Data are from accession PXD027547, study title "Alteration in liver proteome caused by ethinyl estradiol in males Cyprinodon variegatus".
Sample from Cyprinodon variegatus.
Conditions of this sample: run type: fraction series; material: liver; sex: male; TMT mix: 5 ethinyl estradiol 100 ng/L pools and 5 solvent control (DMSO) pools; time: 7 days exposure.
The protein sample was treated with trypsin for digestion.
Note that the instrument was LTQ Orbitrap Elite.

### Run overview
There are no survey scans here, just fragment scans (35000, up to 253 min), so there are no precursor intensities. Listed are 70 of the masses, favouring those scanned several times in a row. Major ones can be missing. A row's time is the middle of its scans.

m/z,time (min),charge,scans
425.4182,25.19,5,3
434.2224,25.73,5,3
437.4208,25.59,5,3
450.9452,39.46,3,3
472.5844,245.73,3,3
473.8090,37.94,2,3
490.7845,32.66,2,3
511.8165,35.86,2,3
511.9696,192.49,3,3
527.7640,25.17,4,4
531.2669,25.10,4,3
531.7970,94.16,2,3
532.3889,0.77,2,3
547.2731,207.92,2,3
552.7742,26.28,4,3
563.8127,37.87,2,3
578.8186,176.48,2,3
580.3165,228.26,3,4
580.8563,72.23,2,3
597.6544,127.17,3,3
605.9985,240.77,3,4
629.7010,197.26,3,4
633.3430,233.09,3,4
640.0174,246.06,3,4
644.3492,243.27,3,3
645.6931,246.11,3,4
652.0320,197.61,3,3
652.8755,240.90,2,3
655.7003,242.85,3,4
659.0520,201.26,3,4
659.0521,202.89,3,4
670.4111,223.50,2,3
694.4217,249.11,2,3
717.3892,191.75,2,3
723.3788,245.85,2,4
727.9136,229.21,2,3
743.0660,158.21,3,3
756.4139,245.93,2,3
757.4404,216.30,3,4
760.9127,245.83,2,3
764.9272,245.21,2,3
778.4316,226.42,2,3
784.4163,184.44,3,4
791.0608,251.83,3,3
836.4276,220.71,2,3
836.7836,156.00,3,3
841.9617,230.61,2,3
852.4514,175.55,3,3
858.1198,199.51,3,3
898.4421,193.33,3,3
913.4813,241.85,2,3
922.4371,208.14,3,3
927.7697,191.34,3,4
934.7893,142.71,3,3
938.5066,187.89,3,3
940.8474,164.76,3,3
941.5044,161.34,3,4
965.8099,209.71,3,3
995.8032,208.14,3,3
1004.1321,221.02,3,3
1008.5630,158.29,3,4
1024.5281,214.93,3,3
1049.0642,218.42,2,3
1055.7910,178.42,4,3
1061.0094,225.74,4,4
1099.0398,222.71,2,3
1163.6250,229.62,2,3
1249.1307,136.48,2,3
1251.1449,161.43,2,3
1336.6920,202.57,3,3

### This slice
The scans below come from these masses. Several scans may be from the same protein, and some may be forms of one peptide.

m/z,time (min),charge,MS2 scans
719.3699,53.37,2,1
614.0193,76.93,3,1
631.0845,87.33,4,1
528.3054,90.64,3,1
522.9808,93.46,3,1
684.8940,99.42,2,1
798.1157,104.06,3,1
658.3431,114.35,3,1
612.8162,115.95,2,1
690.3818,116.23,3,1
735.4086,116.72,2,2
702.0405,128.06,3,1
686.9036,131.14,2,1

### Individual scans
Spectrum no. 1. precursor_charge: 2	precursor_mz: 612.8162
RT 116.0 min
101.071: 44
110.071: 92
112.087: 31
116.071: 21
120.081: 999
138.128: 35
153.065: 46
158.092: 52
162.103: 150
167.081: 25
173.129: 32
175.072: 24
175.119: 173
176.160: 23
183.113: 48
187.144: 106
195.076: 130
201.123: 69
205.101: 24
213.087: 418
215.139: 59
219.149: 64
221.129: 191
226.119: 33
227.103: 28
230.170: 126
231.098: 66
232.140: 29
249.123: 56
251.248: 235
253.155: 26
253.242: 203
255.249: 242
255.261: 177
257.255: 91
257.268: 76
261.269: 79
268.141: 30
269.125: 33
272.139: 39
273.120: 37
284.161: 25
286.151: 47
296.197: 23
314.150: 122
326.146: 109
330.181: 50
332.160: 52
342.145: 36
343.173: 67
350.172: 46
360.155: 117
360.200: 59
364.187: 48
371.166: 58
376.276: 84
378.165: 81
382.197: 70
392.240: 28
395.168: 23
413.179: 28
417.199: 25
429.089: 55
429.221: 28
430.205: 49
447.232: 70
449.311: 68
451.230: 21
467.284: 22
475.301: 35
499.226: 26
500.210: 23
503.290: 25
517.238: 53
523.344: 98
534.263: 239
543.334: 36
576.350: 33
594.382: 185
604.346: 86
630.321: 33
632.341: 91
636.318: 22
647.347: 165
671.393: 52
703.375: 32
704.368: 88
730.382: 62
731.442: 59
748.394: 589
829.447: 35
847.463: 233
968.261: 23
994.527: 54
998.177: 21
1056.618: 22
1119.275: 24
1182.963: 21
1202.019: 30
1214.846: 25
Identified fragments: 175.12 -> y1+, 360.20 -> y3+, 447.23 -> y4+, 534.26 -> y5+, 647.35 -> y6+, 748.39 -> y7+, 847.46 -> y8+, 994.53 -> y9+, 231.10 -> b2+, 378.17 -> b3+, 158.09 -> y1-NH3+, 286.15 -> y2-NH3+, 343.17 -> y3-NH3+, 429.22 -> y4-H2O+, 430.21 -> y4-NH3+, 517.24 -> y5-NH3+, 630.32 -> y6-NH3+, 730.38 -> y7-H2O+, 829.45 -> y8-H2O+, 213.09 -> b2-H2O+, 360.16 -> b3-H2O+, 350.17 -> a3+, 173.13 -> internal-VT-CO, 175.07 -> internal-SS, 183.11 -> internal-VT-H2O, 187.14 -> internal-TL-CO, 201.12 -> internal-VT, 215.14 -> internal-TL, 221.13 -> internal-TF-CO, 249.12 -> internal-TF, 273.12 -> internal-SGQ, 101.07 -> imm. Q, 112.09 -> imm. R-NH3, 120.08 -> imm. F
Candidate peptides:
1. (ac)-STFVTLSSGQR, 99%

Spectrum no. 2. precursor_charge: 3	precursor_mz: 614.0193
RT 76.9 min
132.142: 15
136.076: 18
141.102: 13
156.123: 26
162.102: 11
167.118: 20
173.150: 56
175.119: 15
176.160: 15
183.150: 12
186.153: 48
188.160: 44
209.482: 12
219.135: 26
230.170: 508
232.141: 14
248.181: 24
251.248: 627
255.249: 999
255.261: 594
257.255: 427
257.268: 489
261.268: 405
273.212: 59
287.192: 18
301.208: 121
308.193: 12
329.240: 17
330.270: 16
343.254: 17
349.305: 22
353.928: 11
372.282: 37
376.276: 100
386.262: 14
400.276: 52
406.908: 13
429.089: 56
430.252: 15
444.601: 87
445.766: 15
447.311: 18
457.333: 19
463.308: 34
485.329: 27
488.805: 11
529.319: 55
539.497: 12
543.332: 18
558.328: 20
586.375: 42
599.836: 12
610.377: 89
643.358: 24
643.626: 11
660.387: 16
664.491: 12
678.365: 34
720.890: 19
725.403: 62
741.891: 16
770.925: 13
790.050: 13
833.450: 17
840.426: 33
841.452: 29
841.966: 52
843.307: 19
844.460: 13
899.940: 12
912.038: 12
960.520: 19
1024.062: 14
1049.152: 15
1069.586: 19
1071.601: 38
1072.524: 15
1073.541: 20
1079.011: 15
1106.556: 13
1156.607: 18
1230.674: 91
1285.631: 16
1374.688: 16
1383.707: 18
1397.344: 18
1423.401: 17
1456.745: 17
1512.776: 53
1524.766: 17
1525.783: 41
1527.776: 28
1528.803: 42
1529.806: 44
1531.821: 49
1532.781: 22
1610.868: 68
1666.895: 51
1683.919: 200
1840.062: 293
Identified fragments: 376.28 -> y1+, 463.31 -> y2+, 610.38 -> y3+, 725.40 -> y4+, 840.43 -> y5+, 720.89 -> y8++, 301.21 -> b1+, 400.28 -> b2+, 529.32 -> b3+, 643.36 -> b4+, 558.33 -> b6++, 1230.67 -> b7+, 273.21 -> a1+, 372.28 -> a2+, 230.17 -> tag ion
Candidate peptides:
1. (tmt)-AVENK(tmt)DDFSK(tmt), 90%

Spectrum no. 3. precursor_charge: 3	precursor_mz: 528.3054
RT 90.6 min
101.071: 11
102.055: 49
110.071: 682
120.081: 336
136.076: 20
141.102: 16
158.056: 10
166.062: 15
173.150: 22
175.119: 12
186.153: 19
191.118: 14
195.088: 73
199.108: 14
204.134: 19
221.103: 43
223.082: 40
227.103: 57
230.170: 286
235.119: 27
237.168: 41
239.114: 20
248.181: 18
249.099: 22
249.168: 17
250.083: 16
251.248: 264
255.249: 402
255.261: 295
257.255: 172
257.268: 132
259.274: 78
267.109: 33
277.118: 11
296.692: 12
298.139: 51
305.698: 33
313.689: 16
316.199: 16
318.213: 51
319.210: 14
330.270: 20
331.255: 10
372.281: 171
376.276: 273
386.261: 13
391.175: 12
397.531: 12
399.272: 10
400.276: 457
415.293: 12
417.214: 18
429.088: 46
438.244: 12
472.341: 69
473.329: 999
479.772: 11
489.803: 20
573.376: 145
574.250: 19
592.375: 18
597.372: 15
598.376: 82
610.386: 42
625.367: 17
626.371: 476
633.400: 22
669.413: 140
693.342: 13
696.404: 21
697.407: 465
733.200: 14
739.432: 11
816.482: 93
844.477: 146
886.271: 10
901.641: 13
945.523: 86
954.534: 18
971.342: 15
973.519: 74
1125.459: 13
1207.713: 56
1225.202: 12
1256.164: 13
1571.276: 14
Identified fragments: 376.28 -> y1+, 473.33 -> y2+, 237.17 -> y2++, 610.39 -> y3+, 305.70 -> y3++, 739.43 -> y4+, 400.28 -> b2+, 626.37 -> b4+, 697.41 -> b5+, 844.48 -> b6+, 973.52 -> b7+, 592.38 -> y3-H2O+, 372.28 -> a2+, 598.38 -> a4+, 669.41 -> a5+, 816.48 -> a6+, 945.52 -> a7+, 199.11 -> internal-PE-CO, 227.10 -> internal-PE, 235.12 -> internal-HP, 239.11 -> internal-EH-CO, 249.10 -> internal-EH-H2O, 267.11 -> internal-EH, 277.12 -> internal-FE, 298.14 -> internal-PEA, 574.25 -> internal-PEAFE, 102.06 -> imm. E, 110.07 -> imm. H, 120.08 -> imm. F, 230.17 -> tag ion
Candidate peptides:
1. (tmt)-GLPEAFEHPK(tmt), 99%

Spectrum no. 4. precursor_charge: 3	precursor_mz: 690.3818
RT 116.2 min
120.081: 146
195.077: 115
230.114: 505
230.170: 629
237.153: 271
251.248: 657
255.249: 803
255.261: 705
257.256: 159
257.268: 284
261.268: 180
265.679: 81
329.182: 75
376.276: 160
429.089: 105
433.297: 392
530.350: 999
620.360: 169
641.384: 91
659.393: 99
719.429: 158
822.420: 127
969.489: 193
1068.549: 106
Identified fragments: none made
Candidate peptides: no peptide assigned

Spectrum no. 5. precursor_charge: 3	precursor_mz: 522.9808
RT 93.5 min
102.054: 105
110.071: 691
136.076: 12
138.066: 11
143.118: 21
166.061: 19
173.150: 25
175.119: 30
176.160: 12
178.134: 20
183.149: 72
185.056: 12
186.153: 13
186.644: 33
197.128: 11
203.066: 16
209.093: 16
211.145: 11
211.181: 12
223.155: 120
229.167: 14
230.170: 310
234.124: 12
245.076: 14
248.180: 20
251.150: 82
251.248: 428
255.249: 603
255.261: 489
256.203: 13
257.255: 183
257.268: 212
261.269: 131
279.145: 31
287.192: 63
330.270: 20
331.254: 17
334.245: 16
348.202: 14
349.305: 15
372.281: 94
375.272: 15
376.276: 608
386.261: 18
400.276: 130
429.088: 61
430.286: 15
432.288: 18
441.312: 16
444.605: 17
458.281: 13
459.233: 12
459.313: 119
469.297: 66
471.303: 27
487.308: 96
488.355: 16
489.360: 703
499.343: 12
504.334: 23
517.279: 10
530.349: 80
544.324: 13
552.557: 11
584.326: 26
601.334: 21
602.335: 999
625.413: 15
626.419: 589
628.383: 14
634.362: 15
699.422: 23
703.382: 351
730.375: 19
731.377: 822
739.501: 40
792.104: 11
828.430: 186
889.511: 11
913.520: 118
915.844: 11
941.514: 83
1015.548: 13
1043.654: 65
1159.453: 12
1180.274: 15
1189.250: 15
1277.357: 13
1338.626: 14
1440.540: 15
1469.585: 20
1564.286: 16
Identified fragments: 376.28 -> y1+, 489.36 -> y2+, 626.42 -> y3+, 739.50 -> y4+, 584.33 -> y8++, 287.19 -> b1+, 400.28 -> b2+, 487.31 -> b3+, 602.34 -> b4+, 731.38 -> b5+, 828.43 -> b6+, 941.51 -> b7+, 469.30 -> b3-H2O+, 372.28 -> a2+, 459.31 -> a3+, 703.38 -> a5+, 913.52 -> a7+, 183.15 -> internal-PI-CO, 185.06 -> internal-SD-H2O, 203.07 -> internal-SD, 211.15 -> internal-PI, 223.16 -> internal-IH-CO, 245.08 -> internal-DE, 251.15 -> internal-IH, 348.20 -> internal-PIH, 102.05 -> imm. E, 110.07 -> imm. H, 230.17 -> tag ion
Candidate peptides:
1. (tmt)-GISDEPIHLK(tmt), 99%

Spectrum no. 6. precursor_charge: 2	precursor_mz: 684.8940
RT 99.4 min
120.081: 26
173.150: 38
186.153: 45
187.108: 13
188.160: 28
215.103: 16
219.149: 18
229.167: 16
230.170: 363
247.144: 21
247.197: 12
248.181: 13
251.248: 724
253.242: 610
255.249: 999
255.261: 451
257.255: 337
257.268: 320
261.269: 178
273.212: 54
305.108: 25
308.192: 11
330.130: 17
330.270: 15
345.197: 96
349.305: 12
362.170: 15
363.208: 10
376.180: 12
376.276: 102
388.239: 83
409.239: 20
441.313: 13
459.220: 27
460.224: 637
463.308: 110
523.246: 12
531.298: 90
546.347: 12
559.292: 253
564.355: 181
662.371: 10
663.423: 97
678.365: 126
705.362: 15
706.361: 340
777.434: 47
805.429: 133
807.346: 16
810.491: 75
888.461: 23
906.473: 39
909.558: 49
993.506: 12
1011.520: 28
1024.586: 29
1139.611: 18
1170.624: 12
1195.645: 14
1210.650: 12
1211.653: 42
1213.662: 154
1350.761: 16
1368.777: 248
Identified fragments: 376.28 -> y1+, 463.31 -> y2+, 564.36 -> y3+, 663.42 -> y4+, 810.49 -> y5+, 909.56 -> y6+, 1024.59 -> y7+, 345.20 -> b1+, 460.22 -> b2+, 559.29 -> b3+, 706.36 -> b4+, 805.43 -> b5+, 906.47 -> b6+, 993.51 -> b7+, 546.35 -> y3-H2O+, 888.46 -> b6-H2O+, 531.30 -> a3+, 678.37 -> a4+, 777.43 -> a5+, 1368.78 -> parent+, 362.17 -> internal-DVF, 120.08 -> imm. F, 230.17 -> tag ion
Candidate peptides:
1. (tmt)-DDVFVTSK(tmt), 99%

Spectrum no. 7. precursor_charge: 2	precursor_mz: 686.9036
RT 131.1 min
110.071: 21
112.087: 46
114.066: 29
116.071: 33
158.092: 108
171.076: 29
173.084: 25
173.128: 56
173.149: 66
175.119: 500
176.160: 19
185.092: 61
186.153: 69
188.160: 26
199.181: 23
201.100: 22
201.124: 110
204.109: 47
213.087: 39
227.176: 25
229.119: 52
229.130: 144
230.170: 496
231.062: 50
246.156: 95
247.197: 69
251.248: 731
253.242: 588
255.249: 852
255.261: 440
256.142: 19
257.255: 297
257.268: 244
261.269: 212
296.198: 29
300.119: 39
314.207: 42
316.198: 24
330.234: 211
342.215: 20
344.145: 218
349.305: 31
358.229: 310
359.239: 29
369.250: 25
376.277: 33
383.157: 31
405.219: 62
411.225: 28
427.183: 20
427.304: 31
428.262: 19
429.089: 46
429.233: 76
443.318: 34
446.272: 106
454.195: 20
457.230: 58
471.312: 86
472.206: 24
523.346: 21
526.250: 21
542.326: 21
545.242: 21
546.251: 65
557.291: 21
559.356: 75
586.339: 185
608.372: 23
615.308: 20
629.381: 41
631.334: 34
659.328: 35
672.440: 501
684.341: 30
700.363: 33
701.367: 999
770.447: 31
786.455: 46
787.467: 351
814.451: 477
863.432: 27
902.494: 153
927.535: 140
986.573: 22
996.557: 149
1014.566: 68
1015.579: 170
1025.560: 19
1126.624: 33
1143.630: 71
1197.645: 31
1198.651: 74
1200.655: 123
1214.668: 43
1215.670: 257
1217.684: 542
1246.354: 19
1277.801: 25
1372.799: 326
Identified fragments: 175.12 -> y1+, 246.16 -> y2+, 359.24 -> y3+, 446.27 -> y4+, 559.36 -> y5+, 672.44 -> y6+, 787.47 -> y7+, 902.49 -> y8+, 1015.58 -> y9+, 358.23 -> b1+, 471.31 -> b2+, 586.34 -> b3+, 701.37 -> b4+, 814.45 -> b5+, 927.54 -> b6+, 1014.57 -> b7+, 158.09 -> y1-NH3+, 229.13 -> y2-NH3+, 342.22 -> y3-NH3+, 428.26 -> y4-H2O+, 542.33 -> y5-NH3+, 770.45 -> y7-NH3+, 684.34 -> b4-NH3+, 996.56 -> b7-H2O+, 330.23 -> a1+, 443.32 -> a2+, 786.46 -> a5+, 986.57 -> a7+, 1372.80 -> parent+, 296.20 -> internal-IIS-H2O, 314.21 -> internal-IIS, 344.15 -> internal-IDD, 429.23 -> internal-DIIS, 457.23 -> internal-IDDI, 112.09 -> imm. R-NH3, 230.17 -> tag ion
Candidate peptides:
1. (tmt)-QIDDIISIAR, 99%

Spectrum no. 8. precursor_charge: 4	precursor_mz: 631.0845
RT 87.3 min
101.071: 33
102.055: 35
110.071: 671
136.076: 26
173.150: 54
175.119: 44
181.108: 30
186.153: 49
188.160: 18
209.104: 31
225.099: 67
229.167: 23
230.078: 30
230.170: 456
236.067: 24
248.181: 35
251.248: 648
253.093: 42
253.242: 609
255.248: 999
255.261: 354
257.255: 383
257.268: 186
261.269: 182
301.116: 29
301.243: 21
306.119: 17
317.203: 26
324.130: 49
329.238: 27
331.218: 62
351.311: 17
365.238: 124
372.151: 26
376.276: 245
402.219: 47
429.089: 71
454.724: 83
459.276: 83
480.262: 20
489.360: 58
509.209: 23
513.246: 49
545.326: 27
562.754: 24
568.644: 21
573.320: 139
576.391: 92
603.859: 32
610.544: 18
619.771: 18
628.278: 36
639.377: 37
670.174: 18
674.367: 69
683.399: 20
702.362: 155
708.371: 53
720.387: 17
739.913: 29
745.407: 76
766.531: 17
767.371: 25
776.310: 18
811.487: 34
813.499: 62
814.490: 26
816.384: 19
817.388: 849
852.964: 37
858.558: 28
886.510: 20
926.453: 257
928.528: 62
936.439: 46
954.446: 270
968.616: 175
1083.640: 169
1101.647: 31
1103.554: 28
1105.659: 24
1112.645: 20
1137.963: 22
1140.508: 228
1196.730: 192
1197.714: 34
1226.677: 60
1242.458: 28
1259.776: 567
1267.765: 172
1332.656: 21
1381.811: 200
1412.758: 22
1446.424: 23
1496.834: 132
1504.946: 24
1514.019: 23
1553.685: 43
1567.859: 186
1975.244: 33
Identified fragments: none made
Candidate peptides: no reliable match

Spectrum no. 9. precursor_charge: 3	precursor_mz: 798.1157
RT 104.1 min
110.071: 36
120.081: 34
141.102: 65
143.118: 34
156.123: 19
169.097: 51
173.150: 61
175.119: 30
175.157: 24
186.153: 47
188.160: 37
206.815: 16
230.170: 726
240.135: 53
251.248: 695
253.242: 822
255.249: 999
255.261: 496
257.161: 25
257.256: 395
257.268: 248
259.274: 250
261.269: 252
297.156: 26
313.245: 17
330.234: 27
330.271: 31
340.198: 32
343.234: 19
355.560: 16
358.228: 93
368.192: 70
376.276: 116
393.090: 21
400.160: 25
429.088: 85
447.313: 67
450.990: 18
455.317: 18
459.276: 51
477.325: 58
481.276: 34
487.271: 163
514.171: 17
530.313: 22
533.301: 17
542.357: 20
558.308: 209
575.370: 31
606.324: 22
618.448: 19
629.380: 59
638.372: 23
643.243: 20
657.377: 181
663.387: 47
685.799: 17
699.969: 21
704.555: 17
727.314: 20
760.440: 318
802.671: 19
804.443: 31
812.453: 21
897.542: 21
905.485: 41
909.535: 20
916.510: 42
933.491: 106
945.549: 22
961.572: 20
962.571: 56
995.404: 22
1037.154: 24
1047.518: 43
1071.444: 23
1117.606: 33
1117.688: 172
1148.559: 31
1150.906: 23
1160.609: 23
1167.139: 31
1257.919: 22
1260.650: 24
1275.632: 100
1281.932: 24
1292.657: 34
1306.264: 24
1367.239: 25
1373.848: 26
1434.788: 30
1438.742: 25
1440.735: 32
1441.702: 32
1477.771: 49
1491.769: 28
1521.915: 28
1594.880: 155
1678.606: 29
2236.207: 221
Identified fragments: 376.28 -> y1+, 477.33 -> y2+, 663.39 -> y4+, 760.44 -> y5+, 1117.69 -> y6+, 358.23 -> b1+, 487.27 -> b2+, 558.31 -> b3+, 657.38 -> b4+, 804.44 -> b5+, 933.49 -> b6+, 1160.61 -> b8+, 1275.63 -> b9+, 330.23 -> a1+, 459.28 -> a2+, 530.31 -> a3+, 629.38 -> a4+, 120.08 -> imm. F, 230.17 -> tag ion
Candidate peptides:
1. (tmt)-QEAVFENLDK(tmt)PGETK(tmt), 99%

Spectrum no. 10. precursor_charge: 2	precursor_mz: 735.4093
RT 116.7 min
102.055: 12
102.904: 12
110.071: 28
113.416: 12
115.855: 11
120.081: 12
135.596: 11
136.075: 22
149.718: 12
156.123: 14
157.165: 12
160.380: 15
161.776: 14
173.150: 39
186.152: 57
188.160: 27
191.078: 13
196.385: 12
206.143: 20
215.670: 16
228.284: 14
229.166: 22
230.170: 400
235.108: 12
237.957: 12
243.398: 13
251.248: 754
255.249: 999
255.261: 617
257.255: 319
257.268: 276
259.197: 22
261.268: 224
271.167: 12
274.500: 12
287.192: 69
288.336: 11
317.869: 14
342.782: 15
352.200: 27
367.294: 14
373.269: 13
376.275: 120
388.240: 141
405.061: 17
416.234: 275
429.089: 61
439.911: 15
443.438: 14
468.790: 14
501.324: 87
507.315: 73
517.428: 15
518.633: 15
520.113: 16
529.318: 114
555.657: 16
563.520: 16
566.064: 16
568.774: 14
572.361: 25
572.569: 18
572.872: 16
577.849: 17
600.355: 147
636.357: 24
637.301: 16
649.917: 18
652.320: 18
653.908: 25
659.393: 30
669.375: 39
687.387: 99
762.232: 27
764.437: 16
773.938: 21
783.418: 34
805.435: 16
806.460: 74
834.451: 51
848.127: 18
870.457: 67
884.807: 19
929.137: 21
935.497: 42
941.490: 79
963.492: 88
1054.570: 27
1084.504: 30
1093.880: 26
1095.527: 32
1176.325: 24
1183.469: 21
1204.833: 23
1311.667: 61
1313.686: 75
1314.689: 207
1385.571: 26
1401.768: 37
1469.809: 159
Identified fragments: 376.28 -> y1+, 507.32 -> y2+, 636.36 -> y3+, 783.42 -> y4+, 870.46 -> y5+, 941.49 -> y6+, 1054.57 -> y7+, 287.19 -> b1+, 416.23 -> b2+, 529.32 -> b3+, 600.36 -> b4+, 687.39 -> b5+, 834.45 -> b6+, 963.49 -> b7+, 669.38 -> b5-H2O+, 259.20 -> a1+, 388.24 -> a2+, 501.32 -> a3+, 572.36 -> a4+, 659.39 -> a5+, 806.46 -> a6+, 935.50 -> a7+, 1469.81 -> parent+, 102.06 -> imm. E, 120.08 -> imm. F, 230.17 -> tag ion
Candidate peptides:
1. (tmt)-GELASFEMK(tmt), 99%

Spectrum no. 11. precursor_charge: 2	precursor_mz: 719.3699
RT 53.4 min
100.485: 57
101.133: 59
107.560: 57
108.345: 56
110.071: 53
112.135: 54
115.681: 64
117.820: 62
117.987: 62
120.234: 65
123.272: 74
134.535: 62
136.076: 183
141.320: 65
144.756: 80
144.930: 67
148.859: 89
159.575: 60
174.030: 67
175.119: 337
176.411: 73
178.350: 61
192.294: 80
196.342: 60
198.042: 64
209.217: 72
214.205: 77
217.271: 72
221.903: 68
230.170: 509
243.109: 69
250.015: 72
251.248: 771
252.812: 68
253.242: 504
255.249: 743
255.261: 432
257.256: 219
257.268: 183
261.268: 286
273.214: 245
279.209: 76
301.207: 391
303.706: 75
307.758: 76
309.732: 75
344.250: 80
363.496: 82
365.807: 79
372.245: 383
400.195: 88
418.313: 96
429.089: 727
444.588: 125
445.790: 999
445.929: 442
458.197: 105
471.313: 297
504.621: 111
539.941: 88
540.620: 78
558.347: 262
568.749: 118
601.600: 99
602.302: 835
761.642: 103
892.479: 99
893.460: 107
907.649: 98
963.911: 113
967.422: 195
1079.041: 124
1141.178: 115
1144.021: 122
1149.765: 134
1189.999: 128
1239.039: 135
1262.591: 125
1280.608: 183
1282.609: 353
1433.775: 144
Identified fragments: 175.12 -> y1+, 602.30 -> y5+, 967.42 -> y8+, 301.21 -> b1+, 372.25 -> b2+, 471.31 -> b3+, 558.35 -> b4+, 893.46 -> b7+, 400.20 -> y3-NH3+, 273.21 -> a1+, 344.25 -> a2+, 136.08 -> imm. Y, 230.17 -> tag ion
Candidate peptides:
1. (tmt)-AAVSYDGQNQR, 99%

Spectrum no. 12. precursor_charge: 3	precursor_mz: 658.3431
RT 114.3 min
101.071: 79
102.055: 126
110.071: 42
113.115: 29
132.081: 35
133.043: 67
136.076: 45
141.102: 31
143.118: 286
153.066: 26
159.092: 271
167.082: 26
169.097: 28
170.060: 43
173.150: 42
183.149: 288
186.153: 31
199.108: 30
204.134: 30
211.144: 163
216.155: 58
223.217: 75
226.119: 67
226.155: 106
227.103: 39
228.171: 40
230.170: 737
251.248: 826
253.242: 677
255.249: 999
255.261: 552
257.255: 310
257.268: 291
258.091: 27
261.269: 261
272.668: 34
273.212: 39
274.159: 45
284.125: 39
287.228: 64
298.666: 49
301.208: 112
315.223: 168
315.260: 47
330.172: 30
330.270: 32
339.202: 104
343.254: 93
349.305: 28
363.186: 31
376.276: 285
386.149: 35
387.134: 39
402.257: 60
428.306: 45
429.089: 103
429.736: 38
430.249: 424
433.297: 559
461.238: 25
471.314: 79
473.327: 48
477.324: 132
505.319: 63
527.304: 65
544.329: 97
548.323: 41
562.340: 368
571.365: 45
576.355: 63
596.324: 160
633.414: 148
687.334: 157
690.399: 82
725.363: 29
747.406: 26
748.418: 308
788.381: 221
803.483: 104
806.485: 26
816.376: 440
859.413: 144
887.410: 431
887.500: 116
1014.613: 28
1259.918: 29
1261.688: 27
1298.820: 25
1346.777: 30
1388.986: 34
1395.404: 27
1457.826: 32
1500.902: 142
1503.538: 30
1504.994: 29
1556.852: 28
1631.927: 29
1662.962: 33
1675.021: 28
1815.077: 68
Identified fragments: 376.28 -> y1+, 433.30 -> y2+, 562.34 -> y3+, 748.42 -> y4+, 301.21 -> b1+, 430.25 -> b2+, 527.30 -> b3+, 687.33 -> b4+, 816.38 -> b5+, 887.41 -> b6+, 544.33 -> y3-H2O+, 272.67 -> y3-H2O++, 429.74 -> y5-H2O++, 273.21 -> a1+, 402.26 -> a2+, 788.38 -> a5+, 859.41 -> a6+, 339.20 -> internal-PLQ, 387.13 -> internal-EPC(cam), 101.07 -> imm. Q, 102.06 -> imm. E, 133.04 -> imm. C(cam), 159.09 -> imm. W, 230.17 -> tag ion
Candidate peptides:
1. (tmt)-AEPC(cam)EAPLQWEGK(tmt), 99%

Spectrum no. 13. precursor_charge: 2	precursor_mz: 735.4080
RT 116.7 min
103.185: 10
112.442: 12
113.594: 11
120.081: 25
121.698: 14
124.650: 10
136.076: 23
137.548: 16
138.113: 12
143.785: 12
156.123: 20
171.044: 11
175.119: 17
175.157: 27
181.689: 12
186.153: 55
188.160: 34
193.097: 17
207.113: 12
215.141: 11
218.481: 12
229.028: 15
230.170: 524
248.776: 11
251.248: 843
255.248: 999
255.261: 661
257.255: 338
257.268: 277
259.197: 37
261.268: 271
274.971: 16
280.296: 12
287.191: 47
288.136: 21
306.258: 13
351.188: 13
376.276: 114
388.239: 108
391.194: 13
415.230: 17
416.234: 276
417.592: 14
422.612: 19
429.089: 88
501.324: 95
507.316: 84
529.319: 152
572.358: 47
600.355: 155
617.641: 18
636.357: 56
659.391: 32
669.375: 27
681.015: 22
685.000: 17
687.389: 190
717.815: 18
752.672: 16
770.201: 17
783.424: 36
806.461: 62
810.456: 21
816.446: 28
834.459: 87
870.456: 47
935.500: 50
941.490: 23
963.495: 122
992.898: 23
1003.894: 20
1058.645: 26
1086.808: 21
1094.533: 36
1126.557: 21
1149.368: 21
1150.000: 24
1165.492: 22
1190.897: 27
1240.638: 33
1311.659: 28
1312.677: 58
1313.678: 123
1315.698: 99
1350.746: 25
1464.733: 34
The same precursor as scan 10 and at about the same time. The peaks in common include that scan's b6+, b7+, y1+, y2+, y3+, y4+, y5+ and y6+.
Identified fragments: 376.28 -> y1+, 507.32 -> y2+, 636.36 -> y3+, 783.42 -> y4+, 870.46 -> y5+, 941.49 -> y6+, 287.19 -> b1+, 416.23 -> b2+, 529.32 -> b3+, 600.36 -> b4+, 687.39 -> b5+, 834.46 -> b6+, 963.50 -> b7+, 1094.53 -> b8+, 669.38 -> b5-H2O+, 816.45 -> b6-H2O+, 259.20 -> a1+, 388.24 -> a2+, 501.32 -> a3+, 572.36 -> a4+, 659.39 -> a5+, 806.46 -> a6+, 935.50 -> a7+, 120.08 -> imm. F, 230.17 -> tag ion
Candidate peptides:
1. (tmt)-GELASFEMK(tmt), 99%

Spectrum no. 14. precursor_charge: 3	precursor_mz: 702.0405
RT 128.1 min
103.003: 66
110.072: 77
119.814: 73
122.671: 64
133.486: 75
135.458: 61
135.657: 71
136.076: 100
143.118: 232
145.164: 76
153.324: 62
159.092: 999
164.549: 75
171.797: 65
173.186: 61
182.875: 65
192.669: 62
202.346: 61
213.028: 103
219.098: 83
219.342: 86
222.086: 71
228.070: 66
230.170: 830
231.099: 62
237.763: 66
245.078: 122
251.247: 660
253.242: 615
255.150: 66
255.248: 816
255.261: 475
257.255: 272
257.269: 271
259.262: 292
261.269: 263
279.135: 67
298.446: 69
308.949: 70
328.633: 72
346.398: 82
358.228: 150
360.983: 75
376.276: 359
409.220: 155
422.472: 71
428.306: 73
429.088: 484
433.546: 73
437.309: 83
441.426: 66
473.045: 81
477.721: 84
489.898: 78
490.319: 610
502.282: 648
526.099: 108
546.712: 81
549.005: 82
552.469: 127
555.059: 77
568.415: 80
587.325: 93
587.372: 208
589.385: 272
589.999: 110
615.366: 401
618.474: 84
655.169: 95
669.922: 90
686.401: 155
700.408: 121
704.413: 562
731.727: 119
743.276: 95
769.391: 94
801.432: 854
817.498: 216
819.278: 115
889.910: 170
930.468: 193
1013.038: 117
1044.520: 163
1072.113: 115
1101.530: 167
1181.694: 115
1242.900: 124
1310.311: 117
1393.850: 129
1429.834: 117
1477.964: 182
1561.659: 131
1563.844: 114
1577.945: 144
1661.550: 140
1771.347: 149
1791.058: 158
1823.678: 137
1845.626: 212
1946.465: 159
Identified fragments: 376.28 -> y1+, 490.32 -> y2+, 589.39 -> y3+, 704.41 -> y4+, 817.50 -> y5+, 502.28 -> b3+, 615.37 -> b4+, 686.40 -> b5+, 801.43 -> b6+, 930.47 -> b7+, 1044.52 -> b8+, 1101.53 -> b9+, 587.37 -> a4+, 159.09 -> imm. W, 230.17 -> tag ion
Candidate peptides:
1. (tmt)-GSQLADENGWLDVNK(tmt), 99%

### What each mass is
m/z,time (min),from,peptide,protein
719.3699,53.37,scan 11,(tmt)-AAVSYDGQNQR,Mammalian ependymin-related protein 1 (A0A3Q2CS84)
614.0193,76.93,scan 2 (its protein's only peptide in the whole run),(tmt)-AVENK(tmt)DDFSK(tmt),lysoplasmalogenase (A0A3Q2DTY8) (rests on one peptide)
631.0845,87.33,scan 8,unlabelled,-
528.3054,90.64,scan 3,(tmt)-GLPEAFEHPK(tmt),"Sulfide:quinone oxidoreductase, mitochondrial (A0A3Q2CNB5)"
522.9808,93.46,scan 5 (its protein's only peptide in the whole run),(tmt)-GISDEPIHLK(tmt),Dynamin-1-like protein (A0A3Q2DFN6) (rests on one peptide)
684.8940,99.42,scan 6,(tmt)-DDVFVTSK(tmt),alcohol dehydrogenase (NADP(+)) (A0A3Q2FT72)
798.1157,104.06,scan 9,(tmt)-QEAVFENLDK(tmt)PGETK(tmt),"Sulfide:quinone oxidoreductase, mitochondrial (A0A3Q2CNB5)"
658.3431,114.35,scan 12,(tmt)-AEPC(cam)EAPLQWEGK(tmt),Mammalian ependymin-related protein 1 (A0A3Q2CS84)
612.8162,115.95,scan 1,(ac)-STFVTLSSGQR,alcohol dehydrogenase (NADP(+)) (A0A3Q2FT72)
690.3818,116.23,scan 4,unlabelled,-
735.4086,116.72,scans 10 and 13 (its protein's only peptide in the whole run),(tmt)-GELASFEMK(tmt),"Isocitrate dehydrogenase [NAD] subunit, mitochondrial (A0A3Q2DVJ9) (rests on one peptide)"
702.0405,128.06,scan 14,(tmt)-GSQLADENGWLDVNK(tmt),"Sulfide:quinone oxidoreductase, mitochondrial (A0A3Q2CNB5)"
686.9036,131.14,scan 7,(tmt)-QIDDIISIAR,alcohol dehydrogenase (NADP(+)) (A0A3Q2FT72)

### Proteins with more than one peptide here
- Scans 1, 6 and 7: 3 peptides of alcohol dehydrogenase (NADP(+)) (A0A3Q2FT72). These scans cover residues 2-12, 72-79 and 167-176 of its 324 residues.
- Scans 3, 9 and 14: 3 peptides of Sulfide:quinone oxidoreductase, mitochondrial (A0A3Q2CNB5). These scans cover residues 144-153, 259-273 and 294-308 of its 438 residues.
- Scans 11 and 12: 2 peptides of Mammalian ependymin-related protein 1 (A0A3Q2CS84). These scans cover residues 28-40 and 54-64 of its 212 residues.